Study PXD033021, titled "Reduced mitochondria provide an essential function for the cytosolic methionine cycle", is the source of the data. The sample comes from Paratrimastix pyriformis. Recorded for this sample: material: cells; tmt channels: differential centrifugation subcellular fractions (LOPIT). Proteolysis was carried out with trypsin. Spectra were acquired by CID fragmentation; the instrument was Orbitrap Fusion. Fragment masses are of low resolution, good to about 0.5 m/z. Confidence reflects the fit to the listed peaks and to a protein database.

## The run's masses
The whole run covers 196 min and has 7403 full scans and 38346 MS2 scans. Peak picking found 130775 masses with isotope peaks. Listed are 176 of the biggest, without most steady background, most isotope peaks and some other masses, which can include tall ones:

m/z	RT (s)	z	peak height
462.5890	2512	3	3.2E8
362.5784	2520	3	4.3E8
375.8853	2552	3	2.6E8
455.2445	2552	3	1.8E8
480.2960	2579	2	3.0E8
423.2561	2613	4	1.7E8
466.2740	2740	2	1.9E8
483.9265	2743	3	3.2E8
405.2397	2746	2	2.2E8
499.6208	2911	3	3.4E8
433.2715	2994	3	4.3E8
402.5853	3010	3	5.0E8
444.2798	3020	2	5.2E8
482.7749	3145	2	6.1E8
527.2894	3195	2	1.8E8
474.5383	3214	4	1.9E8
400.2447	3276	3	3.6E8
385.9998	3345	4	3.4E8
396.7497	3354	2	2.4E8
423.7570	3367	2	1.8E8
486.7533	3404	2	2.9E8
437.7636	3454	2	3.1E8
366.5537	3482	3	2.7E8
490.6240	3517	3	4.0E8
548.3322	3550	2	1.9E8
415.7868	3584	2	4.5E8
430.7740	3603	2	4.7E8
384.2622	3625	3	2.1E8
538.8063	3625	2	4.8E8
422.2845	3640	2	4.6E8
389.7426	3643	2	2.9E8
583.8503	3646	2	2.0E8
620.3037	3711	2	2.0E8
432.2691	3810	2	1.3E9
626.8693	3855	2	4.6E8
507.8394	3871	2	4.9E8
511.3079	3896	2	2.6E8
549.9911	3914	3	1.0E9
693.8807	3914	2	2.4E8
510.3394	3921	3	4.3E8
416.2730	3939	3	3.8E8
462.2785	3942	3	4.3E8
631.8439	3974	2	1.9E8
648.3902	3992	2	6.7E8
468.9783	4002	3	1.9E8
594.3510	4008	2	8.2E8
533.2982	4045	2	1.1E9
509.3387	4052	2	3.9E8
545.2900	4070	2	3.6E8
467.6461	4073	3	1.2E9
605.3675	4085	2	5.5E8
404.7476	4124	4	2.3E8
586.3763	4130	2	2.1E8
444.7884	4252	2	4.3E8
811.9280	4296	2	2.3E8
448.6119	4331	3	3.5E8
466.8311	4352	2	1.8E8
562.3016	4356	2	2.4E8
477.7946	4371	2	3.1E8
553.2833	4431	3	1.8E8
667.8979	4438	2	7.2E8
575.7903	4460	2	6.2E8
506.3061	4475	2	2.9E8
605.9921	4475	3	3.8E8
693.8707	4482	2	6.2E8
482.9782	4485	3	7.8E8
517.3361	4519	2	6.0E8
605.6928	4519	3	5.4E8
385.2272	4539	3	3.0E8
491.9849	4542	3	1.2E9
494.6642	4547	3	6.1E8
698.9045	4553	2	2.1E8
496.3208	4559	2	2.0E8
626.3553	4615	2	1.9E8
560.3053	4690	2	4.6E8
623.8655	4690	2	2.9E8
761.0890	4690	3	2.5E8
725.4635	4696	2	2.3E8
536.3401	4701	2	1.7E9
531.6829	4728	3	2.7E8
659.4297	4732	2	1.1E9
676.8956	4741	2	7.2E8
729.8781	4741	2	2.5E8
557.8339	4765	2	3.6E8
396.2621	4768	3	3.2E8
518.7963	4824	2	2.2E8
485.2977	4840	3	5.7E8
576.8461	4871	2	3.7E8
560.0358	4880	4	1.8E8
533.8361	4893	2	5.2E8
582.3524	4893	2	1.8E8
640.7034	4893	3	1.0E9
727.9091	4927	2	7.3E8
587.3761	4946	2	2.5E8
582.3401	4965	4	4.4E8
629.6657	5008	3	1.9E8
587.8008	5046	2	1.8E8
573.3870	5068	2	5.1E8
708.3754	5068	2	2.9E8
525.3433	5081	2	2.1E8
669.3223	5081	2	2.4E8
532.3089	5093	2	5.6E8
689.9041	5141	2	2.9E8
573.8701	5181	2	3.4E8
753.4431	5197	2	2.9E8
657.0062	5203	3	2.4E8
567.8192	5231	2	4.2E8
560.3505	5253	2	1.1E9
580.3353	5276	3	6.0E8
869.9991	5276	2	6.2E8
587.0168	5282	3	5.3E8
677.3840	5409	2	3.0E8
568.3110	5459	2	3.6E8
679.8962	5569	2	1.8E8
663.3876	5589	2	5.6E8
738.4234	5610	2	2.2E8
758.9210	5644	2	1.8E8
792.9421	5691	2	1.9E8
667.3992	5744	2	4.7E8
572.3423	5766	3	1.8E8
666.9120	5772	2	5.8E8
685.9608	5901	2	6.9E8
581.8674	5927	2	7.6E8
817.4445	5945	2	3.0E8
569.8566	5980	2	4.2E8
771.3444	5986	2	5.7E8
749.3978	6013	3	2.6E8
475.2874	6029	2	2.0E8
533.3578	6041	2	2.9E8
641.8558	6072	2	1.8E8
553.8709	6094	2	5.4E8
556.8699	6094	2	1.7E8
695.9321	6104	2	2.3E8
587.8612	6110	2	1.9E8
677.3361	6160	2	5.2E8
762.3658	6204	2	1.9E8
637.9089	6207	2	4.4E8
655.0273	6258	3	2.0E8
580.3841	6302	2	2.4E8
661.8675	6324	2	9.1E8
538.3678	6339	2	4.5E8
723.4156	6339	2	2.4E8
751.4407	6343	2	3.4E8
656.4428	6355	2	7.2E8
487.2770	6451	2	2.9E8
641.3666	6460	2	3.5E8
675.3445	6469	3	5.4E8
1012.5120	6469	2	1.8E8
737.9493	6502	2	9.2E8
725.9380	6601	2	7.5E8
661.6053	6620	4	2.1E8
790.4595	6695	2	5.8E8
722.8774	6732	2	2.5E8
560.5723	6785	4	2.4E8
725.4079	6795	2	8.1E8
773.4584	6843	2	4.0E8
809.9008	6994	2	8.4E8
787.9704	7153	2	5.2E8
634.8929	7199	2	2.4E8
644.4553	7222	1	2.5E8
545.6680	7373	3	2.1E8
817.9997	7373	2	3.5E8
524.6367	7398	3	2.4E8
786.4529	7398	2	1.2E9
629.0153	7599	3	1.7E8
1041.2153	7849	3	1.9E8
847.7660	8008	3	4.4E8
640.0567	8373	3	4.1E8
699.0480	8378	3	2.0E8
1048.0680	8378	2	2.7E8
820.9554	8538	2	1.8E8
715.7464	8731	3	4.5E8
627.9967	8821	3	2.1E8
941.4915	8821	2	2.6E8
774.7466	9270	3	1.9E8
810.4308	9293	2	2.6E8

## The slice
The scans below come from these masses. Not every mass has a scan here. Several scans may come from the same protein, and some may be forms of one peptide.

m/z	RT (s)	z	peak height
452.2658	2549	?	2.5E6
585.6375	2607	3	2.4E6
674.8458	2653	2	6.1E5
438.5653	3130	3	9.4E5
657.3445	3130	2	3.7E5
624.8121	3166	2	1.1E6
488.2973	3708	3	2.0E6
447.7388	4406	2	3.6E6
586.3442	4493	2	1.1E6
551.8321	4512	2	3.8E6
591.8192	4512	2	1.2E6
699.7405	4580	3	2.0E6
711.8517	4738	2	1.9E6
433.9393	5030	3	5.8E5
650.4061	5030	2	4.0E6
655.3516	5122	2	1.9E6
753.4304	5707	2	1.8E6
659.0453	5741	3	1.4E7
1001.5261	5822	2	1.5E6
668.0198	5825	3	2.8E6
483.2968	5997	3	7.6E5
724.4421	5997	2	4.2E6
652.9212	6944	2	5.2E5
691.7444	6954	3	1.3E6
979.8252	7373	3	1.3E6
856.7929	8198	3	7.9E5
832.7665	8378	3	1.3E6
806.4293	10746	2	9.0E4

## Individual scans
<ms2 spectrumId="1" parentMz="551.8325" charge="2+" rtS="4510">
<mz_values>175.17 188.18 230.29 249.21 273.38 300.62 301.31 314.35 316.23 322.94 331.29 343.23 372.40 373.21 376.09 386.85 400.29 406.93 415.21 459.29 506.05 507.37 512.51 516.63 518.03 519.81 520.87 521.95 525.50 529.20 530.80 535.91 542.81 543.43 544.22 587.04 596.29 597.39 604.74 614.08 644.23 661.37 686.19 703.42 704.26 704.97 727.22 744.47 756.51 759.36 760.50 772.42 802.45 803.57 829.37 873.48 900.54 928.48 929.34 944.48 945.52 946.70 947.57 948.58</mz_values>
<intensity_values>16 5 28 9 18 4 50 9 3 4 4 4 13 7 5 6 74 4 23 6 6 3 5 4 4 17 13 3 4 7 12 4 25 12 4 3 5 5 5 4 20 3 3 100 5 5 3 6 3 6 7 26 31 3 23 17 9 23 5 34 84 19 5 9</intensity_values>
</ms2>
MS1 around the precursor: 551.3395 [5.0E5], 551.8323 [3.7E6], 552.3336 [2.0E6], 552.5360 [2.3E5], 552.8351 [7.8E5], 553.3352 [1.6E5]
Possible identities:
1) (tmt)-AVPFQGVR, probability 0.99
Protein: Membrane carrier 1 (PAPYR_10343, B0F463)
Peak labels: 703.42 = y6, 400.29 = b2, 301.31 = b1, 802.45 = y7, 230.29 = y4++, 772.42 = b5, 542.81 = precursor-H2O++, 829.37 = b6, 928.48 = b7, 644.23 = b4, 273.38 = a1, 175.17 = y1, 372.40 = a2, 900.54 = a7, 744.47 = a5, 459.29 = y4, 929.34 = b7 isotope, 704.26 = y6 isotope, 331.29 = y3, 803.57 = y7 isotope

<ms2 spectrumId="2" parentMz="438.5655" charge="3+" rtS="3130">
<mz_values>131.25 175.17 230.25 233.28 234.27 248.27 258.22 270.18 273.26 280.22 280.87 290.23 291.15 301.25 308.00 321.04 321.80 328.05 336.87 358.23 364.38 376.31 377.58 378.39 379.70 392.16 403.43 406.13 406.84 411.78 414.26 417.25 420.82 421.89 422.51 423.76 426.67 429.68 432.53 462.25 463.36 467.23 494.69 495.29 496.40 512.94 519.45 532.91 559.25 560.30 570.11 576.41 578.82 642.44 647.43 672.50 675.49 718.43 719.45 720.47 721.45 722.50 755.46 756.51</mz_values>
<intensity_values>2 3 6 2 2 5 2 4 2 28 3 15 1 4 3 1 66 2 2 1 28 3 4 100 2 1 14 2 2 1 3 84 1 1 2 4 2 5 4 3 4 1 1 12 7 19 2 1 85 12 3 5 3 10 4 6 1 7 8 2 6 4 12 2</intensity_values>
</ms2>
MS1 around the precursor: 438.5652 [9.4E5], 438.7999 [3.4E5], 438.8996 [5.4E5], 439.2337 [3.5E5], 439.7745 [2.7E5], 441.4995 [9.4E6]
Possible identities:
1) (tmt)-QHFIPGDDR, probability 0.99
Protein: Uncharacterized protein (PAPYR_205, A0ABQ8V1M0)
Peak labels: 378.39 = b4++, 559.25 = y5, 321.80 = b3++, 280.22 = y5++, 512.94 = b7++, 290.23 = y2, 560.30 = y5 isotope, 755.46 = b4, 495.29 = b2, 642.44 = b3, 672.50 = y6, 175.17 = y1, 462.25 = y4, 336.87 = y6++, 756.51 = b4 isotope

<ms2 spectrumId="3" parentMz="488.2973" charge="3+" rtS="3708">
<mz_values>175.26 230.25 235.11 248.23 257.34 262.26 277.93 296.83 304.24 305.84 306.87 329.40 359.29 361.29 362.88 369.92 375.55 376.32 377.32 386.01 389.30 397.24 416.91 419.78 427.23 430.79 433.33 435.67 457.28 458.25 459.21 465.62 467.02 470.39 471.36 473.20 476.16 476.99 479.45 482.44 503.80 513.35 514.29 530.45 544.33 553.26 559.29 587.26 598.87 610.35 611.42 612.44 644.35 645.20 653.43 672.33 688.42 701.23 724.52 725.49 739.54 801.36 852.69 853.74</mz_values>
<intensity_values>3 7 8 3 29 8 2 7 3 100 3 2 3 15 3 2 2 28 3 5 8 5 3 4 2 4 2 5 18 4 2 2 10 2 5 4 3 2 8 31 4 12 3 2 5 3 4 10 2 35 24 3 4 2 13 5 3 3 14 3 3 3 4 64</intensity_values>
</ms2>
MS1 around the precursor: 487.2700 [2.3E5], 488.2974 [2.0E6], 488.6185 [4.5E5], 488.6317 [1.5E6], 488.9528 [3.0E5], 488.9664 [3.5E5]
Possible identities:
1) (tmt)-VQPGLEPHK(tmt), probability 0.99
Protein: Membrane carrier 1 (PAPYR_10343, B0F463)
Peak labels: 305.84 = y3++, 610.35 = y3, 482.44 = precursor-H2O+++, 257.34 = y2++, 376.32 = y1, 457.28 = b2, 361.29 = y4-H2O++, 724.52 = b5, 513.35 = y2, 467.02 = b7-H2O++, 544.33 = b8++, 852.69 = y5, 503.80 = y7++, 458.25 = b2 isotope, 377.32 = y1 isotope, 514.29 = y2 isotope, 359.29 = y1-NH3, 739.54 = y4, 725.49 = b5 isotope, 329.40 = b1

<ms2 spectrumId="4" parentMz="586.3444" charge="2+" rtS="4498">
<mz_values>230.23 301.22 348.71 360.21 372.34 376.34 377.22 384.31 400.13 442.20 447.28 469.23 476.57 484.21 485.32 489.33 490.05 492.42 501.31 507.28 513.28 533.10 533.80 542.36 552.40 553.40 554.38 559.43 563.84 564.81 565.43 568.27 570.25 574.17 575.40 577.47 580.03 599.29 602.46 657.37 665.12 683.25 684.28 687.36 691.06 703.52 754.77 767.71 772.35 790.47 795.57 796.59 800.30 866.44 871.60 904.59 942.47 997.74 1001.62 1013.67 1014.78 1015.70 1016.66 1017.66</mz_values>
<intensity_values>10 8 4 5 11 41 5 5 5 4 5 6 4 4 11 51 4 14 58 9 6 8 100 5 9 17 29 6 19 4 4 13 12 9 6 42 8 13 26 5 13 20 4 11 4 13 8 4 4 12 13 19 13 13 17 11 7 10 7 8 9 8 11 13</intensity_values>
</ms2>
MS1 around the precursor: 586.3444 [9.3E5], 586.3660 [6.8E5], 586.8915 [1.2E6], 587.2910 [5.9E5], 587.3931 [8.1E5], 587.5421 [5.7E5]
Possible identities:
1) (tmt)-AALGGPVAMR, probability 0.98
Protein: Uncharacterized protein (PAPYR_9701, A0ABQ8U9D9)
Peak labels: 577.47 = precursor-H2O++, 871.60 = y9, 866.44 = b8, 795.57 = b7, 599.29 = b5, 800.30 = y8, 687.36 = y7, 372.34 = b2, 485.32 = b3, 301.22 = b1, 542.36 = b4, 360.21 = y3-NH3

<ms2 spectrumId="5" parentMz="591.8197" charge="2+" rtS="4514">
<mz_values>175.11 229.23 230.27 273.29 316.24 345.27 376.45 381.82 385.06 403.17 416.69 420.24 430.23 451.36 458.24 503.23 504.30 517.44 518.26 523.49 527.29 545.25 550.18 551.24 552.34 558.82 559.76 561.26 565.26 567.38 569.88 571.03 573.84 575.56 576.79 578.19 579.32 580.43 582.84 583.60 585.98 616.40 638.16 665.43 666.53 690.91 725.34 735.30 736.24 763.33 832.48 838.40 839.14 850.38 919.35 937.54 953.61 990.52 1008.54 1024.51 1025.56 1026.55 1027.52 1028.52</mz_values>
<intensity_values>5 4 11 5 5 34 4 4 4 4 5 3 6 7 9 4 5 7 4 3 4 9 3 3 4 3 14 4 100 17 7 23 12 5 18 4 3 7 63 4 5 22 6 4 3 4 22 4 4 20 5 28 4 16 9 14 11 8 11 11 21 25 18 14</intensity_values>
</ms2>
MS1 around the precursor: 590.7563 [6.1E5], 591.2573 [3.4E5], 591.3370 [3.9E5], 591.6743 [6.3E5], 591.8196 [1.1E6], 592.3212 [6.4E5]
Possible identities:
1) (tmt)-DISAFSSAR, probability 0.99
Protein: Uncharacterized protein (PAPYR_205, A0ABQ8V1M0)
Peak labels: 582.84 = precursor-H2O++, 345.27 = b1, 838.40 = y8, 725.34 = y7, 616.40 = b4, 763.33 = b5, 567.38 = y5, 850.38 = b6, 937.54 = b7, 1008.54 = b8, 458.24 = b2, 919.35 = b7-H2O, 545.25 = b3, 990.52 = b8-H2O, 517.44 = a3, 430.23 = a2, 316.24 = y3-NH3, 175.11 = y1, 832.48 = b6-H2O, 527.29 = b3-H2O, 403.17 = y4-NH3, 550.18 = y5-NH3, 420.24 = y4

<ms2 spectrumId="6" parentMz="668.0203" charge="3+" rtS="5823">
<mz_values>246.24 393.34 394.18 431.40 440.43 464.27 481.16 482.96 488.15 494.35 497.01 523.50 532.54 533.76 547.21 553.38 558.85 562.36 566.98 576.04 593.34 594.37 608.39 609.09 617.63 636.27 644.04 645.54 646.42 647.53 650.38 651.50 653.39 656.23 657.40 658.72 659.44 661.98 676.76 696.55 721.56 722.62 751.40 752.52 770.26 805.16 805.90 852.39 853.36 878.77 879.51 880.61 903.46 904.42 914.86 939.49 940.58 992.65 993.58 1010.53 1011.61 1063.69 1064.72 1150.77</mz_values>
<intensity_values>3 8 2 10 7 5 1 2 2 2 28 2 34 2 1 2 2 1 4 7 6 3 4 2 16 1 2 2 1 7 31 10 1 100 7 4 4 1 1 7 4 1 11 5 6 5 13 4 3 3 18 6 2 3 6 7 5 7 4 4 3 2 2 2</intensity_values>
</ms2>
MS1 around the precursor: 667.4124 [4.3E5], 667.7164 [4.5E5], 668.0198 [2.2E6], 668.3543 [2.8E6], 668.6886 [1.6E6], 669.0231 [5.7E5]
Possible identities:
1) (tmt)-TYVQTGIASTTGEAFAR, probability 0.99
Protein: Membrane carrier 1 (PAPYR_10343, B0F463)
Peak labels: 532.54 = b8++, 650.38 = y6, 497.01 = y10-H2O++ or b7++, 879.51 = b6, 617.63 = b10-H2O++, 805.90 = b14++, 751.40 = y7, 651.50 = y6 isotope, 431.40 = b6-H2O++, 393.34 = y3, 939.49 = y9, 576.04 = b9++, 992.65 = b7, 880.61 = b6 isotope, 752.52 = y7 isotope, 940.58 = y9 isotope, 464.27 = y4, 852.39 = y8, 566.98 = b9-H2O++, 993.58 = b7 isotope, 1010.53 = y10, 721.56 = b4, 246.24 = y2, 1011.61 = y10 isotope, 853.36 = y8 isotope, 1063.69 = b8, 1064.72 = b8 isotope, 394.18 = y3 isotope, 494.35 = b2, 722.62 = b4 isotope

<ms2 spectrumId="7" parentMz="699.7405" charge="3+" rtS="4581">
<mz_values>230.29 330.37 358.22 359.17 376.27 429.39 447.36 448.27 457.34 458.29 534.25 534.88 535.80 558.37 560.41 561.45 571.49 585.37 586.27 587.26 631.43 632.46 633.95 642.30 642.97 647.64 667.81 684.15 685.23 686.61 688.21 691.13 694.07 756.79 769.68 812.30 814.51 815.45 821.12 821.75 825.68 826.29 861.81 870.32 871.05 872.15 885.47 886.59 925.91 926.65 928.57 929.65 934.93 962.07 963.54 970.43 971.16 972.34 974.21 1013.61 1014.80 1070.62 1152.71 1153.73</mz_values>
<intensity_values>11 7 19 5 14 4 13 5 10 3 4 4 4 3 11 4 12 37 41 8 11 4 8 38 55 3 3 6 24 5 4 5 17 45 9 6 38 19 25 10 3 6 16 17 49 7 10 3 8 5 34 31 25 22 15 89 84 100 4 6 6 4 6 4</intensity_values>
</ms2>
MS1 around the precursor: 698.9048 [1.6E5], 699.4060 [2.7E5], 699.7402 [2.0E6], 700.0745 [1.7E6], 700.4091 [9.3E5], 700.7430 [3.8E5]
Possible identities:
1) (tmt)-QVEVEAQRPEAALAK(tmt), probability 0.99
Protein: Uncharacterized protein (PAPYR_11871, A0ABQ8U8E3)
Peak labels: 756.79 = y12++, 586.27 = b3, 642.30 = y10++, 814.51 = b5, 585.37 = b8++, 928.57 = y7, 821.12 = y13++, 358.22 = b1, 815.45 = b5 isotope, 870.32 = y14++, 694.07 = precursor-H2O+++, 861.81 = b14++ or y14-H2O++, 376.27 = y1, 447.36 = y2, 560.41 = y3, 631.43 = y4, 885.47 = b6, 457.34 = b2, 769.68 = b12++, 587.26 = b3 isotope, 1013.61 = b7, 359.17 = b1 isotope, 632.46 = y4 isotope, 561.45 = y3 isotope, 558.37 = a3, 886.59 = b6 isotope, 458.29 = b2 isotope

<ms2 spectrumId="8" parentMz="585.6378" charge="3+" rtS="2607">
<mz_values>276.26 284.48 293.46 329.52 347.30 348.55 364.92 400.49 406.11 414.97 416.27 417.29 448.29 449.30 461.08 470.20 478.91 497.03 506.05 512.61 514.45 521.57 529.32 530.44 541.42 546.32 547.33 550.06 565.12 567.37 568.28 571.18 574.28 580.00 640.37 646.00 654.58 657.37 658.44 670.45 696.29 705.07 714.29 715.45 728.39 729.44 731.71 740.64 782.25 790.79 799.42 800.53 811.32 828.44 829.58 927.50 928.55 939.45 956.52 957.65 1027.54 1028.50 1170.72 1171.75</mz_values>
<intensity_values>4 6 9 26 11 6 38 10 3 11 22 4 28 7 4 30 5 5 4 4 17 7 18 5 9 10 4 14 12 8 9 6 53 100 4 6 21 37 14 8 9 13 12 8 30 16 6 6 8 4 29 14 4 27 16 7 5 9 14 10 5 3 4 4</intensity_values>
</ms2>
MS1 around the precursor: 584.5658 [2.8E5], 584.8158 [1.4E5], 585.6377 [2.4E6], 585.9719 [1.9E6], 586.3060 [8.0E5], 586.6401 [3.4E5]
Possible identities:
1) (tmt)-ADLQAAQNEHTATR, probability 0.99
Protein: Uncharacterized protein (PAPYR_11871, A0ABQ8U8E3)
Peak labels: 580.00 = precursor-H2O+++, 364.92 = b5++, 657.37 = b4, 728.39 = b5, 799.42 = b6, 448.29 = y4, 828.44 = y7, 416.27 = b2, 654.58 = b10++, 529.32 = b3, 514.45 = y9++, 829.58 = y7 isotope, 729.44 = b5 isotope, 800.53 = b6 isotope, 550.06 = y10++, 658.44 = b4 isotope, 956.52 = y8, 705.07 = b11++, 714.29 = y6, 414.97 = y7++, 347.30 = y3, 400.49 = b6++, 957.65 = y8 isotope, 568.28 = y5-NH3, 293.46 = y5++, 939.45 = y8-NH3, 567.37 = y5-H2O, 670.45 = y12++, 927.50 = b7, 449.30 = y4 isotope, 740.64 = b12++, 1027.54 = y9, 928.55 = b7 isotope, 530.44 = b3 isotope, 478.91 = y8++, 640.37 = b4-NH3, 276.26 = y2, 1170.72 = b9, 417.29 = b2 isotope, 1028.50 = y9 isotope

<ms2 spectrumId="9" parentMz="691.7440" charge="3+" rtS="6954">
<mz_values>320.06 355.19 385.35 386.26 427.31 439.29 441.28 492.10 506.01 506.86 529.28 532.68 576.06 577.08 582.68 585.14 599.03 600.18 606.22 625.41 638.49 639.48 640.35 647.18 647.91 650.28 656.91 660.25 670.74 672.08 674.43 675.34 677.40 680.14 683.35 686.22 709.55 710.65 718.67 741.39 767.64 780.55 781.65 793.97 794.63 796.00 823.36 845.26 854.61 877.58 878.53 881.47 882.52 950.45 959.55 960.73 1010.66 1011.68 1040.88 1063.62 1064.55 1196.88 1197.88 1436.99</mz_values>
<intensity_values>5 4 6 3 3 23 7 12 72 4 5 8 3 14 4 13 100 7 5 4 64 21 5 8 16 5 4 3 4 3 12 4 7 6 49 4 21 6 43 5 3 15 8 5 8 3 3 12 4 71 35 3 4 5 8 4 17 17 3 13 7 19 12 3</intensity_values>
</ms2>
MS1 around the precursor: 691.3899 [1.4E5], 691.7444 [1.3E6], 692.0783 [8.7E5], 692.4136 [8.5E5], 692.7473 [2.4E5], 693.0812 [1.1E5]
Possible identities:
1) (tmt)-RPLATIEWPAAPGVPLR, probability 0.99
Protein: F-box domain-containing protein (PAPYR_2923, A0ABQ8UVB5)
Peak labels: 599.03 = b8++, 506.01 = b7++, 877.58 = y9, 638.49 = y6, 683.35 = b10++, 718.67 = b11++, 878.53 = y9 isotope, 439.29 = y9++, 709.55 = y7, 639.48 = y6 isotope, 1196.88 = b8, 1010.66 = b7, 780.55 = y8, 1063.62 = y10, 845.26 = b14++, 1197.88 = b8 isotope, 532.68 = y10++, 781.65 = y8 isotope, 1064.55 = y10 isotope, 710.65 = y7 isotope, 385.35 = y3

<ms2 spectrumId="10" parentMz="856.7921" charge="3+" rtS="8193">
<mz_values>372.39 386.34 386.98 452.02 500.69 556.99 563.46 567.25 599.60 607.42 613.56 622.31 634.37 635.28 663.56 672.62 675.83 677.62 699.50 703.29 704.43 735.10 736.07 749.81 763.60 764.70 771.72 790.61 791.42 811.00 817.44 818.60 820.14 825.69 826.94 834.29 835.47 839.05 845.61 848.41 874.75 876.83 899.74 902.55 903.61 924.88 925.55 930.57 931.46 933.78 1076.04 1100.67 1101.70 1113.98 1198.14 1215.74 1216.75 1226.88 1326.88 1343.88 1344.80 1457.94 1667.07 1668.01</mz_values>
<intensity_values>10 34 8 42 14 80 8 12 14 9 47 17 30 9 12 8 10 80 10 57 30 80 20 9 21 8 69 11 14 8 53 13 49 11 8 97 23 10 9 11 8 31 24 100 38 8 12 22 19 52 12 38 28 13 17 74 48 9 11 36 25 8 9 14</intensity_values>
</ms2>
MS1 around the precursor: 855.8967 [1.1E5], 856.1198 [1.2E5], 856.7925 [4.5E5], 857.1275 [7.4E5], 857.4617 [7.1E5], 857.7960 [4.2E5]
Possible identities:
1) (tmt)-IGYAHMPLLQN(deam)GLLNPC(cam)GTLR, probability 0.98
Protein: DOCK family protein (PAPYR_8545, A0ABQ8UEL1)
Peak labels: 902.55 = b6, 834.29 = y15++, 556.99 = b8++, 735.10 = b11++, 677.62 = b10++, 1215.74 = y11, 771.72 = b5, 703.29 = y6, 817.44 = y7, 933.78 = b15++, 820.14 = b13++, 1216.75 = y11 isotope, 613.56 = b9++, 452.02 = b6++, 903.61 = b6 isotope, 1100.67 = y10, 1343.88 = y12, 386.34 = b5++, 876.83 = b14++, 634.37 = b4, 704.43 = y6 isotope, 1101.70 = y10 isotope, 1344.80 = y12 isotope, 899.74 = y16++, 930.57 = y8, 763.60 = b12++, 500.69 = b7++, 599.60 = y11-H2O++, 818.60 = y7 isotope, 1113.98 = y20++, 663.56 = y12-H2O++ or y18-H2O+++, 372.39 = a2 or y3-NH3, 1667.07 = y15, 635.28 = b4 isotope, 563.46 = b3, 672.62 = y12++, 811.00 = b13-H2O++

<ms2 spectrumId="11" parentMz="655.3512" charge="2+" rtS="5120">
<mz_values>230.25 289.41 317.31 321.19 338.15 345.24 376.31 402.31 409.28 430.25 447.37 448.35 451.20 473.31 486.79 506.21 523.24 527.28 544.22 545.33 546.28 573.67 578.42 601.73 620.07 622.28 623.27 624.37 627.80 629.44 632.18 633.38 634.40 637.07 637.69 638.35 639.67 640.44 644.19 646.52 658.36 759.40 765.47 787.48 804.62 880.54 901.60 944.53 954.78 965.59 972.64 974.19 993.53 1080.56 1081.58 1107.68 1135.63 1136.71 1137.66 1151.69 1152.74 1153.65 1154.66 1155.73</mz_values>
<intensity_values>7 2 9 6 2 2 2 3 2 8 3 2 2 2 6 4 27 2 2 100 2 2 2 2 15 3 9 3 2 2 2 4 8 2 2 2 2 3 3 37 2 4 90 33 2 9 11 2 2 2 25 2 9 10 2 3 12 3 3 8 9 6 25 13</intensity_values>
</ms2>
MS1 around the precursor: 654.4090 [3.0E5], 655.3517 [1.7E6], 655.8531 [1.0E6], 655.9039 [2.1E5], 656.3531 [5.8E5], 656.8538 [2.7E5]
Possible identities:
1) (tmt)-SLDLENAYR, probability 0.99
Protein: F-box domain-containing protein (PAPYR_2923, A0ABQ8UVB5)
Peak labels: 545.33 = b3, 765.47 = y6, 646.52 = precursor-H2O++, 787.48 = b5, 523.24 = y4, 972.64 = b7, 1135.63 = b8, 901.60 = b6, 993.53 = y8, 880.54 = y7, 317.31 = b1, 634.40 = y5-H2O, 430.25 = b2, 321.19 = y2-NH3, 506.21 = y4-NH3, 640.44 = b4-H2O, 1107.68 = a8, 402.31 = a2, 1136.71 = b8 isotope, 658.36 = b4, 546.28 = b3 isotope, 289.41 = a1, 338.15 = y2, 409.28 = y3, 527.28 = b3-H2O

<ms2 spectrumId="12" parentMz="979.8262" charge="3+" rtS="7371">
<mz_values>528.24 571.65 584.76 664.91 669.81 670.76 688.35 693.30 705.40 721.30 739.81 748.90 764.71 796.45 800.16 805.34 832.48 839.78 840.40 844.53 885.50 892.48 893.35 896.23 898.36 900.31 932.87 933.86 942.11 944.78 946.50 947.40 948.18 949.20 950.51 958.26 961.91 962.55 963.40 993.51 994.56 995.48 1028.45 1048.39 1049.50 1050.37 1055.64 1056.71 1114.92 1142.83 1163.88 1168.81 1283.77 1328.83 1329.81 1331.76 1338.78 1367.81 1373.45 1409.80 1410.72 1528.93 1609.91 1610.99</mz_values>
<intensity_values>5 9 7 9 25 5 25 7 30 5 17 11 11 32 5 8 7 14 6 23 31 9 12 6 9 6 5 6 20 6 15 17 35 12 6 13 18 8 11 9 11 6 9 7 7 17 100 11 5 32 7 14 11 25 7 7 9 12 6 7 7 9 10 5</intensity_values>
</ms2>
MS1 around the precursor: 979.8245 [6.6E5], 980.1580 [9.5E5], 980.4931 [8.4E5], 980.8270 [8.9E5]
Possible identities:
1) (tmt)-SQGADPDQNPVASLC(cam)LPNPTGEAITR, probability 0.90
Protein: Uncharacterized protein (PAPYR_11871, A0ABQ8U8E3)
Peak labels: 1055.64 = y10, 796.45 = b14-H2O++, 1142.83 = b9, 885.50 = b15++, 705.40 = b12++, 1328.83 = y12, 688.35 = b5, 844.53 = y8, 942.11 = b16++, 1168.81 = y11, 748.90 = b13++, 1056.71 = y10 isotope, 1609.91 = b14, 664.91 = y12++, 1338.78 = b11, 1028.45 = b8, 1528.93 = y14, 898.36 = y17++, 1409.80 = b12, 1410.72 = b12 isotope, 1331.76 = b24++, 1329.81 = y12 isotope, 900.31 = b7, 1373.45 = b25-H2O++, 1610.99 = b14 isotope

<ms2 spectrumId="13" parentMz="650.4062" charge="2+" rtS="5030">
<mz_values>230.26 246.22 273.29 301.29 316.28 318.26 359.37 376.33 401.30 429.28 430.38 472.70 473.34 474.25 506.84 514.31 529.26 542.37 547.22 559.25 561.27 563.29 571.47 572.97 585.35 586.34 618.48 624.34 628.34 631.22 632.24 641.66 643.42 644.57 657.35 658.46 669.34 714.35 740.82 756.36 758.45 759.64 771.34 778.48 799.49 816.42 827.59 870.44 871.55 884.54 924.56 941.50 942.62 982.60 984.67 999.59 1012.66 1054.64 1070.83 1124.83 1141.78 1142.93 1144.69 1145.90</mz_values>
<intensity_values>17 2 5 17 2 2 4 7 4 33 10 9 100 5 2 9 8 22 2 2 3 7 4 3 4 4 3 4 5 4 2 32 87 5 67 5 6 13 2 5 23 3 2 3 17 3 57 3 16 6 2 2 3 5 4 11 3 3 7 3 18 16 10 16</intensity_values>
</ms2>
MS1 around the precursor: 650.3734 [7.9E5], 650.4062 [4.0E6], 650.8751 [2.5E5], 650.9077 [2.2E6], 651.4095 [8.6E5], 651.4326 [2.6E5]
Possible identities:
1) (tmt)-AQIDGLPK(tmt), probability 0.99
Protein: Syntaxin 5 (PAPYR_2339, A0ABQ8USI1)
Peak labels: 473.34 = y2, 643.42 = y4, 657.35 = b4, 827.59 = b6, 429.28 = b2, 641.66 = precursor-H2O++, 758.45 = y5, 542.37 = b3, 799.49 = a6, 301.29 = b1, 871.55 = y6, 714.35 = b5, 999.59 = y7, 430.38 = b2 isotope, 514.31 = a3, 376.33 = y1, 474.25 = y2 isotope, 273.29 = a1, 982.60 = y7-NH3, 644.57 = y4 isotope, 658.46 = b4 isotope, 586.34 = y3, 401.30 = a2, 759.64 = y5 isotope, 924.56 = b7

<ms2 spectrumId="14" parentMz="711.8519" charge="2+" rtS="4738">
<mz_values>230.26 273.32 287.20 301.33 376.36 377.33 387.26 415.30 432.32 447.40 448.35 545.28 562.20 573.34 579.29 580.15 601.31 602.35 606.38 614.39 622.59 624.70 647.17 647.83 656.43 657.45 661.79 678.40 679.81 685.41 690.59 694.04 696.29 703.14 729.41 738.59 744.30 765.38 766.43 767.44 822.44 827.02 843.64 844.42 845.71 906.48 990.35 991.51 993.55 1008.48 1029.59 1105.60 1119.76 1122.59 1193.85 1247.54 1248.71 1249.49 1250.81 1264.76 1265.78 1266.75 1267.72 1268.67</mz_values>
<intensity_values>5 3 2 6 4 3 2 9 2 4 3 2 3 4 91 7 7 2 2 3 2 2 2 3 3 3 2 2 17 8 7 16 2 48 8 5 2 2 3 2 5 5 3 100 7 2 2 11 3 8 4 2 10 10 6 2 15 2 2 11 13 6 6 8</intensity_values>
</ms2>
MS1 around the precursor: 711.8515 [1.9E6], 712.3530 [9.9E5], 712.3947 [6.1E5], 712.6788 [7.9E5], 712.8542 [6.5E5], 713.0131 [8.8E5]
Possible identities:
1) (tmt)-ANWQDFQER, probability 0.99
Protein: Uncharacterized protein (PAPYR_11871, A0ABQ8U8E3)
Peak labels: 844.42 = b5, 579.29 = y4, 703.14 = precursor-H2O++, 1248.71 = b8, 991.51 = b6, 1122.59 = y8, 1119.76 = b7, 415.30 = b2, 729.41 = b4, 1008.48 = y7, 601.31 = b3, 580.15 = y4 isotope, 301.33 = b1, 822.44 = y6, 573.34 = a3, 273.32 = a1, 602.35 = b3 isotope, 287.20 = y2-NH3, 432.32 = y3, 387.26 = a2

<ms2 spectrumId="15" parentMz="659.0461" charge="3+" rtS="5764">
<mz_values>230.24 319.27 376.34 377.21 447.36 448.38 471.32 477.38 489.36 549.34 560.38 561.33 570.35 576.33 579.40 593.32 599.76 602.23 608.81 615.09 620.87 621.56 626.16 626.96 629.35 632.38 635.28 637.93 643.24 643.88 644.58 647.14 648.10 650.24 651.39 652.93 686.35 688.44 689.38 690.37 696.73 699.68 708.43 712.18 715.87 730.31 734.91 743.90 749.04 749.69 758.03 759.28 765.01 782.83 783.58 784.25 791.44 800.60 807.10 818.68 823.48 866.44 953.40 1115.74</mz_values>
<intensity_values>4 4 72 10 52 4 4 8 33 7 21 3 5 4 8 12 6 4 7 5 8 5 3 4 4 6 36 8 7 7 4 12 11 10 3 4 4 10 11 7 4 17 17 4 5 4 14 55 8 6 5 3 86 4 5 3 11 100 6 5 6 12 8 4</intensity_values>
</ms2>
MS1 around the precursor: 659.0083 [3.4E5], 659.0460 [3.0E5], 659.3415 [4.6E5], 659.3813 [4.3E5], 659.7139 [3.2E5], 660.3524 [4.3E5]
Possible identities:
1) (tmt)-SEQQVNSLTAQLAK(tmt), probability 0.90
Protein: Uncharacterized protein (PAPYR_11871, A0ABQ8U8E3)
Peak labels: 800.60 = b13++, 765.01 = b12++, 376.34 = y1, 447.36 = y2, 635.28 = b10-H2O++, 560.38 = y3, 699.68 = b11-H2O++, 708.43 = b11++, 791.44 = b13-H2O++, 377.21 = y1 isotope, 688.44 = y4, 608.81 = b9++, 644.58 = b10++, 1115.74 = b8, 448.38 = y2 isotope, 561.33 = y3 isotope

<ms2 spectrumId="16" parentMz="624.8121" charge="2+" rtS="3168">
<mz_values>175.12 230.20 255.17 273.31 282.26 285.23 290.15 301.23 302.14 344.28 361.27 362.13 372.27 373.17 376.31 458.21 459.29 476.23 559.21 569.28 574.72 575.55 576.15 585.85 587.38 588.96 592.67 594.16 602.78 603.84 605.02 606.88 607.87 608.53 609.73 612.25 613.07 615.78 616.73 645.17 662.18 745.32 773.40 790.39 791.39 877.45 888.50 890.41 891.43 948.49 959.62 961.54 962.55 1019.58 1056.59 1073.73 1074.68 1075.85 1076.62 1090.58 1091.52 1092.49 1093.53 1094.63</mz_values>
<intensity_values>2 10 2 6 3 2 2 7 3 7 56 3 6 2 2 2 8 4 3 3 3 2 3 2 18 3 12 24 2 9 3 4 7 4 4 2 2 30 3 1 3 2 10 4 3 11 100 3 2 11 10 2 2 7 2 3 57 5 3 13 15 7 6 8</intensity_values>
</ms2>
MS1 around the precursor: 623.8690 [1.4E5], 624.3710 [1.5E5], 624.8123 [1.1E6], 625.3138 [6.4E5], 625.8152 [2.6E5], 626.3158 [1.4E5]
Possible identities:
1) (tmt)-AASQWDADR, probability 0.99
Protein: Uncharacterized protein (PAPYR_11871, A0ABQ8U8E3)
Peak labels: 888.50 = b6, 1074.68 = b8, 361.27 = y3, 615.78 = precursor-H2O++, 587.38 = b4, 948.49 = y8, 877.45 = y7, 773.40 = b5 or y6-NH3, 959.62 = b7, 459.29 = b3, 301.23 = b1, 372.27 = b2, 273.31 = a1, 1075.85 = b8 isotope, 790.39 = y6, 476.23 = y4, 362.13 = y3 isotope, 458.21 = y4-H2O, 1056.59 = b8-H2O, 373.17 = b2 isotope

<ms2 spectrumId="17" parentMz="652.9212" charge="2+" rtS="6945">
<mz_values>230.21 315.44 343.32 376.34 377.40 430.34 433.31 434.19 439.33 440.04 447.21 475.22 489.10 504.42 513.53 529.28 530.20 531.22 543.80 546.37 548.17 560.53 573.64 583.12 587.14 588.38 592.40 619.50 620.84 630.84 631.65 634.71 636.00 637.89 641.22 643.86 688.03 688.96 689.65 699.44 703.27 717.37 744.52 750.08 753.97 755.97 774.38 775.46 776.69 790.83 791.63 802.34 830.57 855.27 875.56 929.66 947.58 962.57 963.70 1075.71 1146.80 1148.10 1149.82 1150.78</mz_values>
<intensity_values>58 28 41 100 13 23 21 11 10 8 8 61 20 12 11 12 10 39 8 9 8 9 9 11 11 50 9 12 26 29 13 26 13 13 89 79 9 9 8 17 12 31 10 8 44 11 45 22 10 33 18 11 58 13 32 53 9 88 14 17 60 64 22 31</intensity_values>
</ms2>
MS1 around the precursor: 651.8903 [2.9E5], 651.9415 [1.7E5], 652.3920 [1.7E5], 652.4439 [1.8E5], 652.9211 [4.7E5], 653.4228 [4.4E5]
Possible identities:
1) (tmt)-ISTWLVK(tmt), probability 0.99
Protein: Uncharacterized protein (PAPYR_11871, A0ABQ8U8E3)
Peak labels: 376.34 = y1, 962.57 = y6, 643.86 = precursor-H2O++, 475.22 = y2, 830.57 = b5, 929.66 = b6, 588.38 = y3, 774.38 = y4, 343.32 = b1, 531.22 = b3, 875.56 = y5, 717.37 = b4, 315.44 = a1, 430.34 = b2, 775.46 = y4 isotope, 699.44 = b4-H2O, 963.70 = y6 isotope, 377.40 = y1 isotope

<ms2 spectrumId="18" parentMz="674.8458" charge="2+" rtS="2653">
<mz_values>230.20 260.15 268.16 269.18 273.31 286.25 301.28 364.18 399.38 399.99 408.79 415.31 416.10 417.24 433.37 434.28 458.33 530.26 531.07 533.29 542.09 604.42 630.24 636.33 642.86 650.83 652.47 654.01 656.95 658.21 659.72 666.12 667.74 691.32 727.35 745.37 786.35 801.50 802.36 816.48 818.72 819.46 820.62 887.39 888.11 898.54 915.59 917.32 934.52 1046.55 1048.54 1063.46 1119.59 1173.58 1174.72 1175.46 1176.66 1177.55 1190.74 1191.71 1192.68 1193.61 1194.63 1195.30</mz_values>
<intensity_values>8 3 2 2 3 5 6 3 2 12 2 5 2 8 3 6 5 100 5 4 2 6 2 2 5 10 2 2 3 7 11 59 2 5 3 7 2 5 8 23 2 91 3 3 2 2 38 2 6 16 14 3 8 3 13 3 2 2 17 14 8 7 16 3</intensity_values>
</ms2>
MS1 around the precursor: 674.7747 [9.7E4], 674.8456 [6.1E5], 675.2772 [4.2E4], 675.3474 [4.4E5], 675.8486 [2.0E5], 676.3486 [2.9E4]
Possible identities:
1) (tmt)-ANDQSAVMQR, probability 0.99
Protein: Uncharacterized protein (PAPYR_11871, A0ABQ8U8E3)
Peak labels: 530.26 = b3, 819.46 = y7, 666.12 = precursor-H2O++, 915.59 = b7, 816.48 = b6, 1046.55 = b8, 1048.54 = y9, 1174.72 = b9, 802.36 = y7-NH3, 417.24 = y3-NH3, 745.37 = b5, 301.28 = b1, 604.42 = y5, 434.28 = y3, 934.52 = y8, 531.07 = b3 isotope, 415.31 = b2, 801.50 = y7-H2O, 286.25 = y2-NH3, 691.32 = y6, 533.29 = y4, 273.31 = a1, 820.62 = y7 isotope, 727.35 = b5-H2O, 898.54 = b7-NH3

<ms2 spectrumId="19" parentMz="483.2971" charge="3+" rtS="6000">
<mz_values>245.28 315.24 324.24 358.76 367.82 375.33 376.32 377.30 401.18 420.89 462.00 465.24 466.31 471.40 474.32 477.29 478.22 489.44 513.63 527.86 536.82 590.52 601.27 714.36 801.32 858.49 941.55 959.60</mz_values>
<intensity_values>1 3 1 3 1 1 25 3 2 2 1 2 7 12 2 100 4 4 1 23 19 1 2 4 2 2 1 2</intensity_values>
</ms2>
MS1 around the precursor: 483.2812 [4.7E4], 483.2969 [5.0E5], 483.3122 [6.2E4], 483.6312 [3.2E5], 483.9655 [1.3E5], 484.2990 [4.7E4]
Possible identities:
1) (tmt)-IEELSGTIK(tmt), probability 0.99
Protein: Syntaxin 5 (PAPYR_2339, A0ABQ8USI1)
Peak labels: 477.29 = precursor-H2O+++, 376.32 = y1, 527.86 = b8-H2O++, 536.82 = b8++, 471.40 = y2-H2O or b7-H2O++, 489.44 = y2, 714.36 = b4, 358.76 = y5-H2O++, 377.30 = y1 isotope, 801.32 = b5, 959.60 = b7, 420.89 = b6-H2O++, 601.27 = b3, 858.49 = b6

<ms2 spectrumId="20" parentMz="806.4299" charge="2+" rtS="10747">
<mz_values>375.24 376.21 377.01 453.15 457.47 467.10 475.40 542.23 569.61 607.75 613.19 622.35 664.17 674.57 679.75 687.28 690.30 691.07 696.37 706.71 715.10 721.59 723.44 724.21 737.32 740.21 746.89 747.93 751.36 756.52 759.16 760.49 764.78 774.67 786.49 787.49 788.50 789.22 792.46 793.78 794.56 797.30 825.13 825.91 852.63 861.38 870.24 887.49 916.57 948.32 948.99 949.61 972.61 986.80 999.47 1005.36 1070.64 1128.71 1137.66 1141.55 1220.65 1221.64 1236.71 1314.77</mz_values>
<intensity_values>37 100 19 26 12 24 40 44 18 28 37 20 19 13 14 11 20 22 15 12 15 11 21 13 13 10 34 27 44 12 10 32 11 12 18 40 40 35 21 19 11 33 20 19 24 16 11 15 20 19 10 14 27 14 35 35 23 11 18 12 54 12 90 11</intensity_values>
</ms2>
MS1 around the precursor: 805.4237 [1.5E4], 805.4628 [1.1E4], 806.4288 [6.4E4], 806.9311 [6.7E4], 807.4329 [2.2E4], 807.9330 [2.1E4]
Possible identities: no reliable match

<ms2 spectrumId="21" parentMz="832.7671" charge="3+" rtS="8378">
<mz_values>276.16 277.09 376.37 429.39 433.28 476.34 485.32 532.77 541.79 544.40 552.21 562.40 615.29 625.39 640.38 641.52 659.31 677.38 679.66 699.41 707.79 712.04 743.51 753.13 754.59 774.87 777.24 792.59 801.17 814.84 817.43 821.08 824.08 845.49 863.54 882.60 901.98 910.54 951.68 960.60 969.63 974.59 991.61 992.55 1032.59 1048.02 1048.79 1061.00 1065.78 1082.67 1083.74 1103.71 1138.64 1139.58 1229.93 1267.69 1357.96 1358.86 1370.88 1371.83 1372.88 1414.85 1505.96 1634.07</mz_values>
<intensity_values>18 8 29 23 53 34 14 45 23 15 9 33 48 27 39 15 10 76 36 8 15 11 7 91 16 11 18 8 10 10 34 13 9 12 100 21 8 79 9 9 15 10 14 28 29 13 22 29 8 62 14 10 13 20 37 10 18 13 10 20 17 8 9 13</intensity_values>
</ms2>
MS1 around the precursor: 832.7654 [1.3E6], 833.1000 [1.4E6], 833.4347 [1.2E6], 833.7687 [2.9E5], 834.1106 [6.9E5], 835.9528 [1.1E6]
Possible identities: no confident match

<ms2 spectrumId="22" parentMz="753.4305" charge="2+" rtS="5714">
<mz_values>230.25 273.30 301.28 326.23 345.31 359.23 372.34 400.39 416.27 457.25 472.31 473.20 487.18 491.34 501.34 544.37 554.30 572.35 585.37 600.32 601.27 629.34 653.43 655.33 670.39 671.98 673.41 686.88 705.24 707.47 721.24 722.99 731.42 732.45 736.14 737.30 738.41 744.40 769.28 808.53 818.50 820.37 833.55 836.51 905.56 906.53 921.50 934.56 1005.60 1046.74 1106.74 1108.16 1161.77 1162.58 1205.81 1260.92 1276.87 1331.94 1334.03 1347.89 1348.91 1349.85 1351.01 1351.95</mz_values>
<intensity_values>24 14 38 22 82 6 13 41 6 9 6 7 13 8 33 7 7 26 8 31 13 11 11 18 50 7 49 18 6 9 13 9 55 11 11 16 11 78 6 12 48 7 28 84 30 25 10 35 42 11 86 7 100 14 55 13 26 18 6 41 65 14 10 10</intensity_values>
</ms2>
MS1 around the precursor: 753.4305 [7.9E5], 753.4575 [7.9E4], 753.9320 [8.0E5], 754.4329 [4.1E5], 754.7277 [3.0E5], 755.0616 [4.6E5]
Possible identities:
1) (tmt)-AVTATYPLDVAR, probability 0.99
Protein: Membrane carrier 1 (PAPYR_10343, B0F463)
Peak labels: 1161.77 = b9, 1106.74 = y10, 836.51 = b6, 345.31 = y3, 744.40 = precursor-H2O++, 1205.81 = y11, 670.39 = y6, 673.41 = b5, 818.50 = b6-H2O, 1005.60 = y9, 400.39 = b2, 301.28 = b1, 934.56 = y8, 501.34 = b3, 905.56 = a7, 833.55 = y7, 572.35 = b4, 655.33 = b5-H2O, 1331.94 = b11, 1162.58 = b9 isotope, 273.30 = a1, 372.34 = a2, 808.53 = a6, 653.43 = y6-NH3, 1046.74 = b8, 544.37 = a4

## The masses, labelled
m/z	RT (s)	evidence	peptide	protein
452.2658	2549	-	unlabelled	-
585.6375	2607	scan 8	(tmt)-ADLQAAQNEHTATR	Uncharacterized protein (A0ABQ8U8E3)
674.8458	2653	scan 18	(tmt)-ANDQSAVMQR	Uncharacterized protein (A0ABQ8U8E3)
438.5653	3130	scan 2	(tmt)-QHFIPGDDR	Uncharacterized protein (A0ABQ8V1M0)
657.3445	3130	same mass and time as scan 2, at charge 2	(tmt)-QHFIPGDDR	Uncharacterized protein (A0ABQ8V1M0)
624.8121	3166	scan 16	(tmt)-AASQWDADR	Uncharacterized protein (A0ABQ8U8E3)
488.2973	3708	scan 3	(tmt)-VQPGLEPHK(tmt)	Membrane carrier 1 (B0F463)
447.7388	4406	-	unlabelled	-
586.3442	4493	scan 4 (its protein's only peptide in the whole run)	(tmt)-AALGGPVAMR	Uncharacterized protein (A0ABQ8U9D9) (rests on one peptide)
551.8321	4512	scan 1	(tmt)-AVPFQGVR	Membrane carrier 1 (B0F463)
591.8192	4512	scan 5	(tmt)-DISAFSSAR	Uncharacterized protein (A0ABQ8V1M0)
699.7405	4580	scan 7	(tmt)-QVEVEAQRPEAALAK(tmt)	Uncharacterized protein (A0ABQ8U8E3)
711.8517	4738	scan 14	(tmt)-ANWQDFQER	Uncharacterized protein (A0ABQ8U8E3)
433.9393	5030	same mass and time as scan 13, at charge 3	(tmt)-AQIDGLPK(tmt)	Syntaxin 5 (A0ABQ8USI1)
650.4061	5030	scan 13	(tmt)-AQIDGLPK(tmt)	Syntaxin 5 (A0ABQ8USI1)
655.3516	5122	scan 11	(tmt)-SLDLENAYR	F-box domain-containing protein (A0ABQ8UVB5)
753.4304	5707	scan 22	(tmt)-AVTATYPLDVAR	Membrane carrier 1 (B0F463)
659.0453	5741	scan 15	(tmt)-SEQQVNSLTAQLAK(tmt)	Uncharacterized protein (A0ABQ8U8E3)
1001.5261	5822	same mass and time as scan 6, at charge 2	(tmt)-TYVQTGIASTTGEAFAR	Membrane carrier 1 (B0F463)
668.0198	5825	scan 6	(tmt)-TYVQTGIASTTGEAFAR	Membrane carrier 1 (B0F463)
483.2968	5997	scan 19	(tmt)-IEELSGTIK(tmt)	Syntaxin 5 (A0ABQ8USI1)
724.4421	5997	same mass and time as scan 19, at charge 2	(tmt)-IEELSGTIK(tmt)	Syntaxin 5 (A0ABQ8USI1)
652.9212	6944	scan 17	(tmt)-ISTWLVK(tmt)	Uncharacterized protein (A0ABQ8U8E3)
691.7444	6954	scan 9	(tmt)-RPLATIEWPAAPGVPLR	F-box domain-containing protein (A0ABQ8UVB5)
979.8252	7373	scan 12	(tmt)-SQGADPDQNPVASLC(cam)LPNPTGEAITR	Uncharacterized protein (A0ABQ8U8E3)
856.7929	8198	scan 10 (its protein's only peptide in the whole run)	(tmt)-IGYAHMPLLQN(deam)GLLNPC(cam)GTLR	DOCK family protein (A0ABQ8UEL1) (rests on one peptide)
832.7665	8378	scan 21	unlabelled	-
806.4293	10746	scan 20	unlabelled	-

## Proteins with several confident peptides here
- Scans 1, 3, 6 and 22: 4 peptides of Membrane carrier 1 (PAPYR_10343, B0F463). These scans cover residues 70-77, 106-134 and 274-282 of its 282 residues.
- Scans 2 and 5: 2 peptides of Uncharacterized protein (PAPYR_205, A0ABQ8V1M0). These scans cover residues 22-30 and 242-250 of its 5177 residues.
- Scans 7, 8, 12, 14, 15, 16, 17 and 18: 8 peptides of Uncharacterized protein (PAPYR_11871, A0ABQ8U8E3). These scans cover residues 205-211, 473-481, 544-567, 712-725, 1029-1037, 1236-1250 and 1291-1316 of its 1566 residues.
- Scans 9 and 11: 2 peptides of F-box domain-containing protein (PAPYR_2923, A0ABQ8UVB5). These scans cover residues 251-259 and 343-359 of its 406 residues.
- Scans 13 and 19: 2 peptides of Syntaxin 5 (PAPYR_2339, A0ABQ8USI1). These scans cover residues 79-87 and 95-102 of its 306 residues.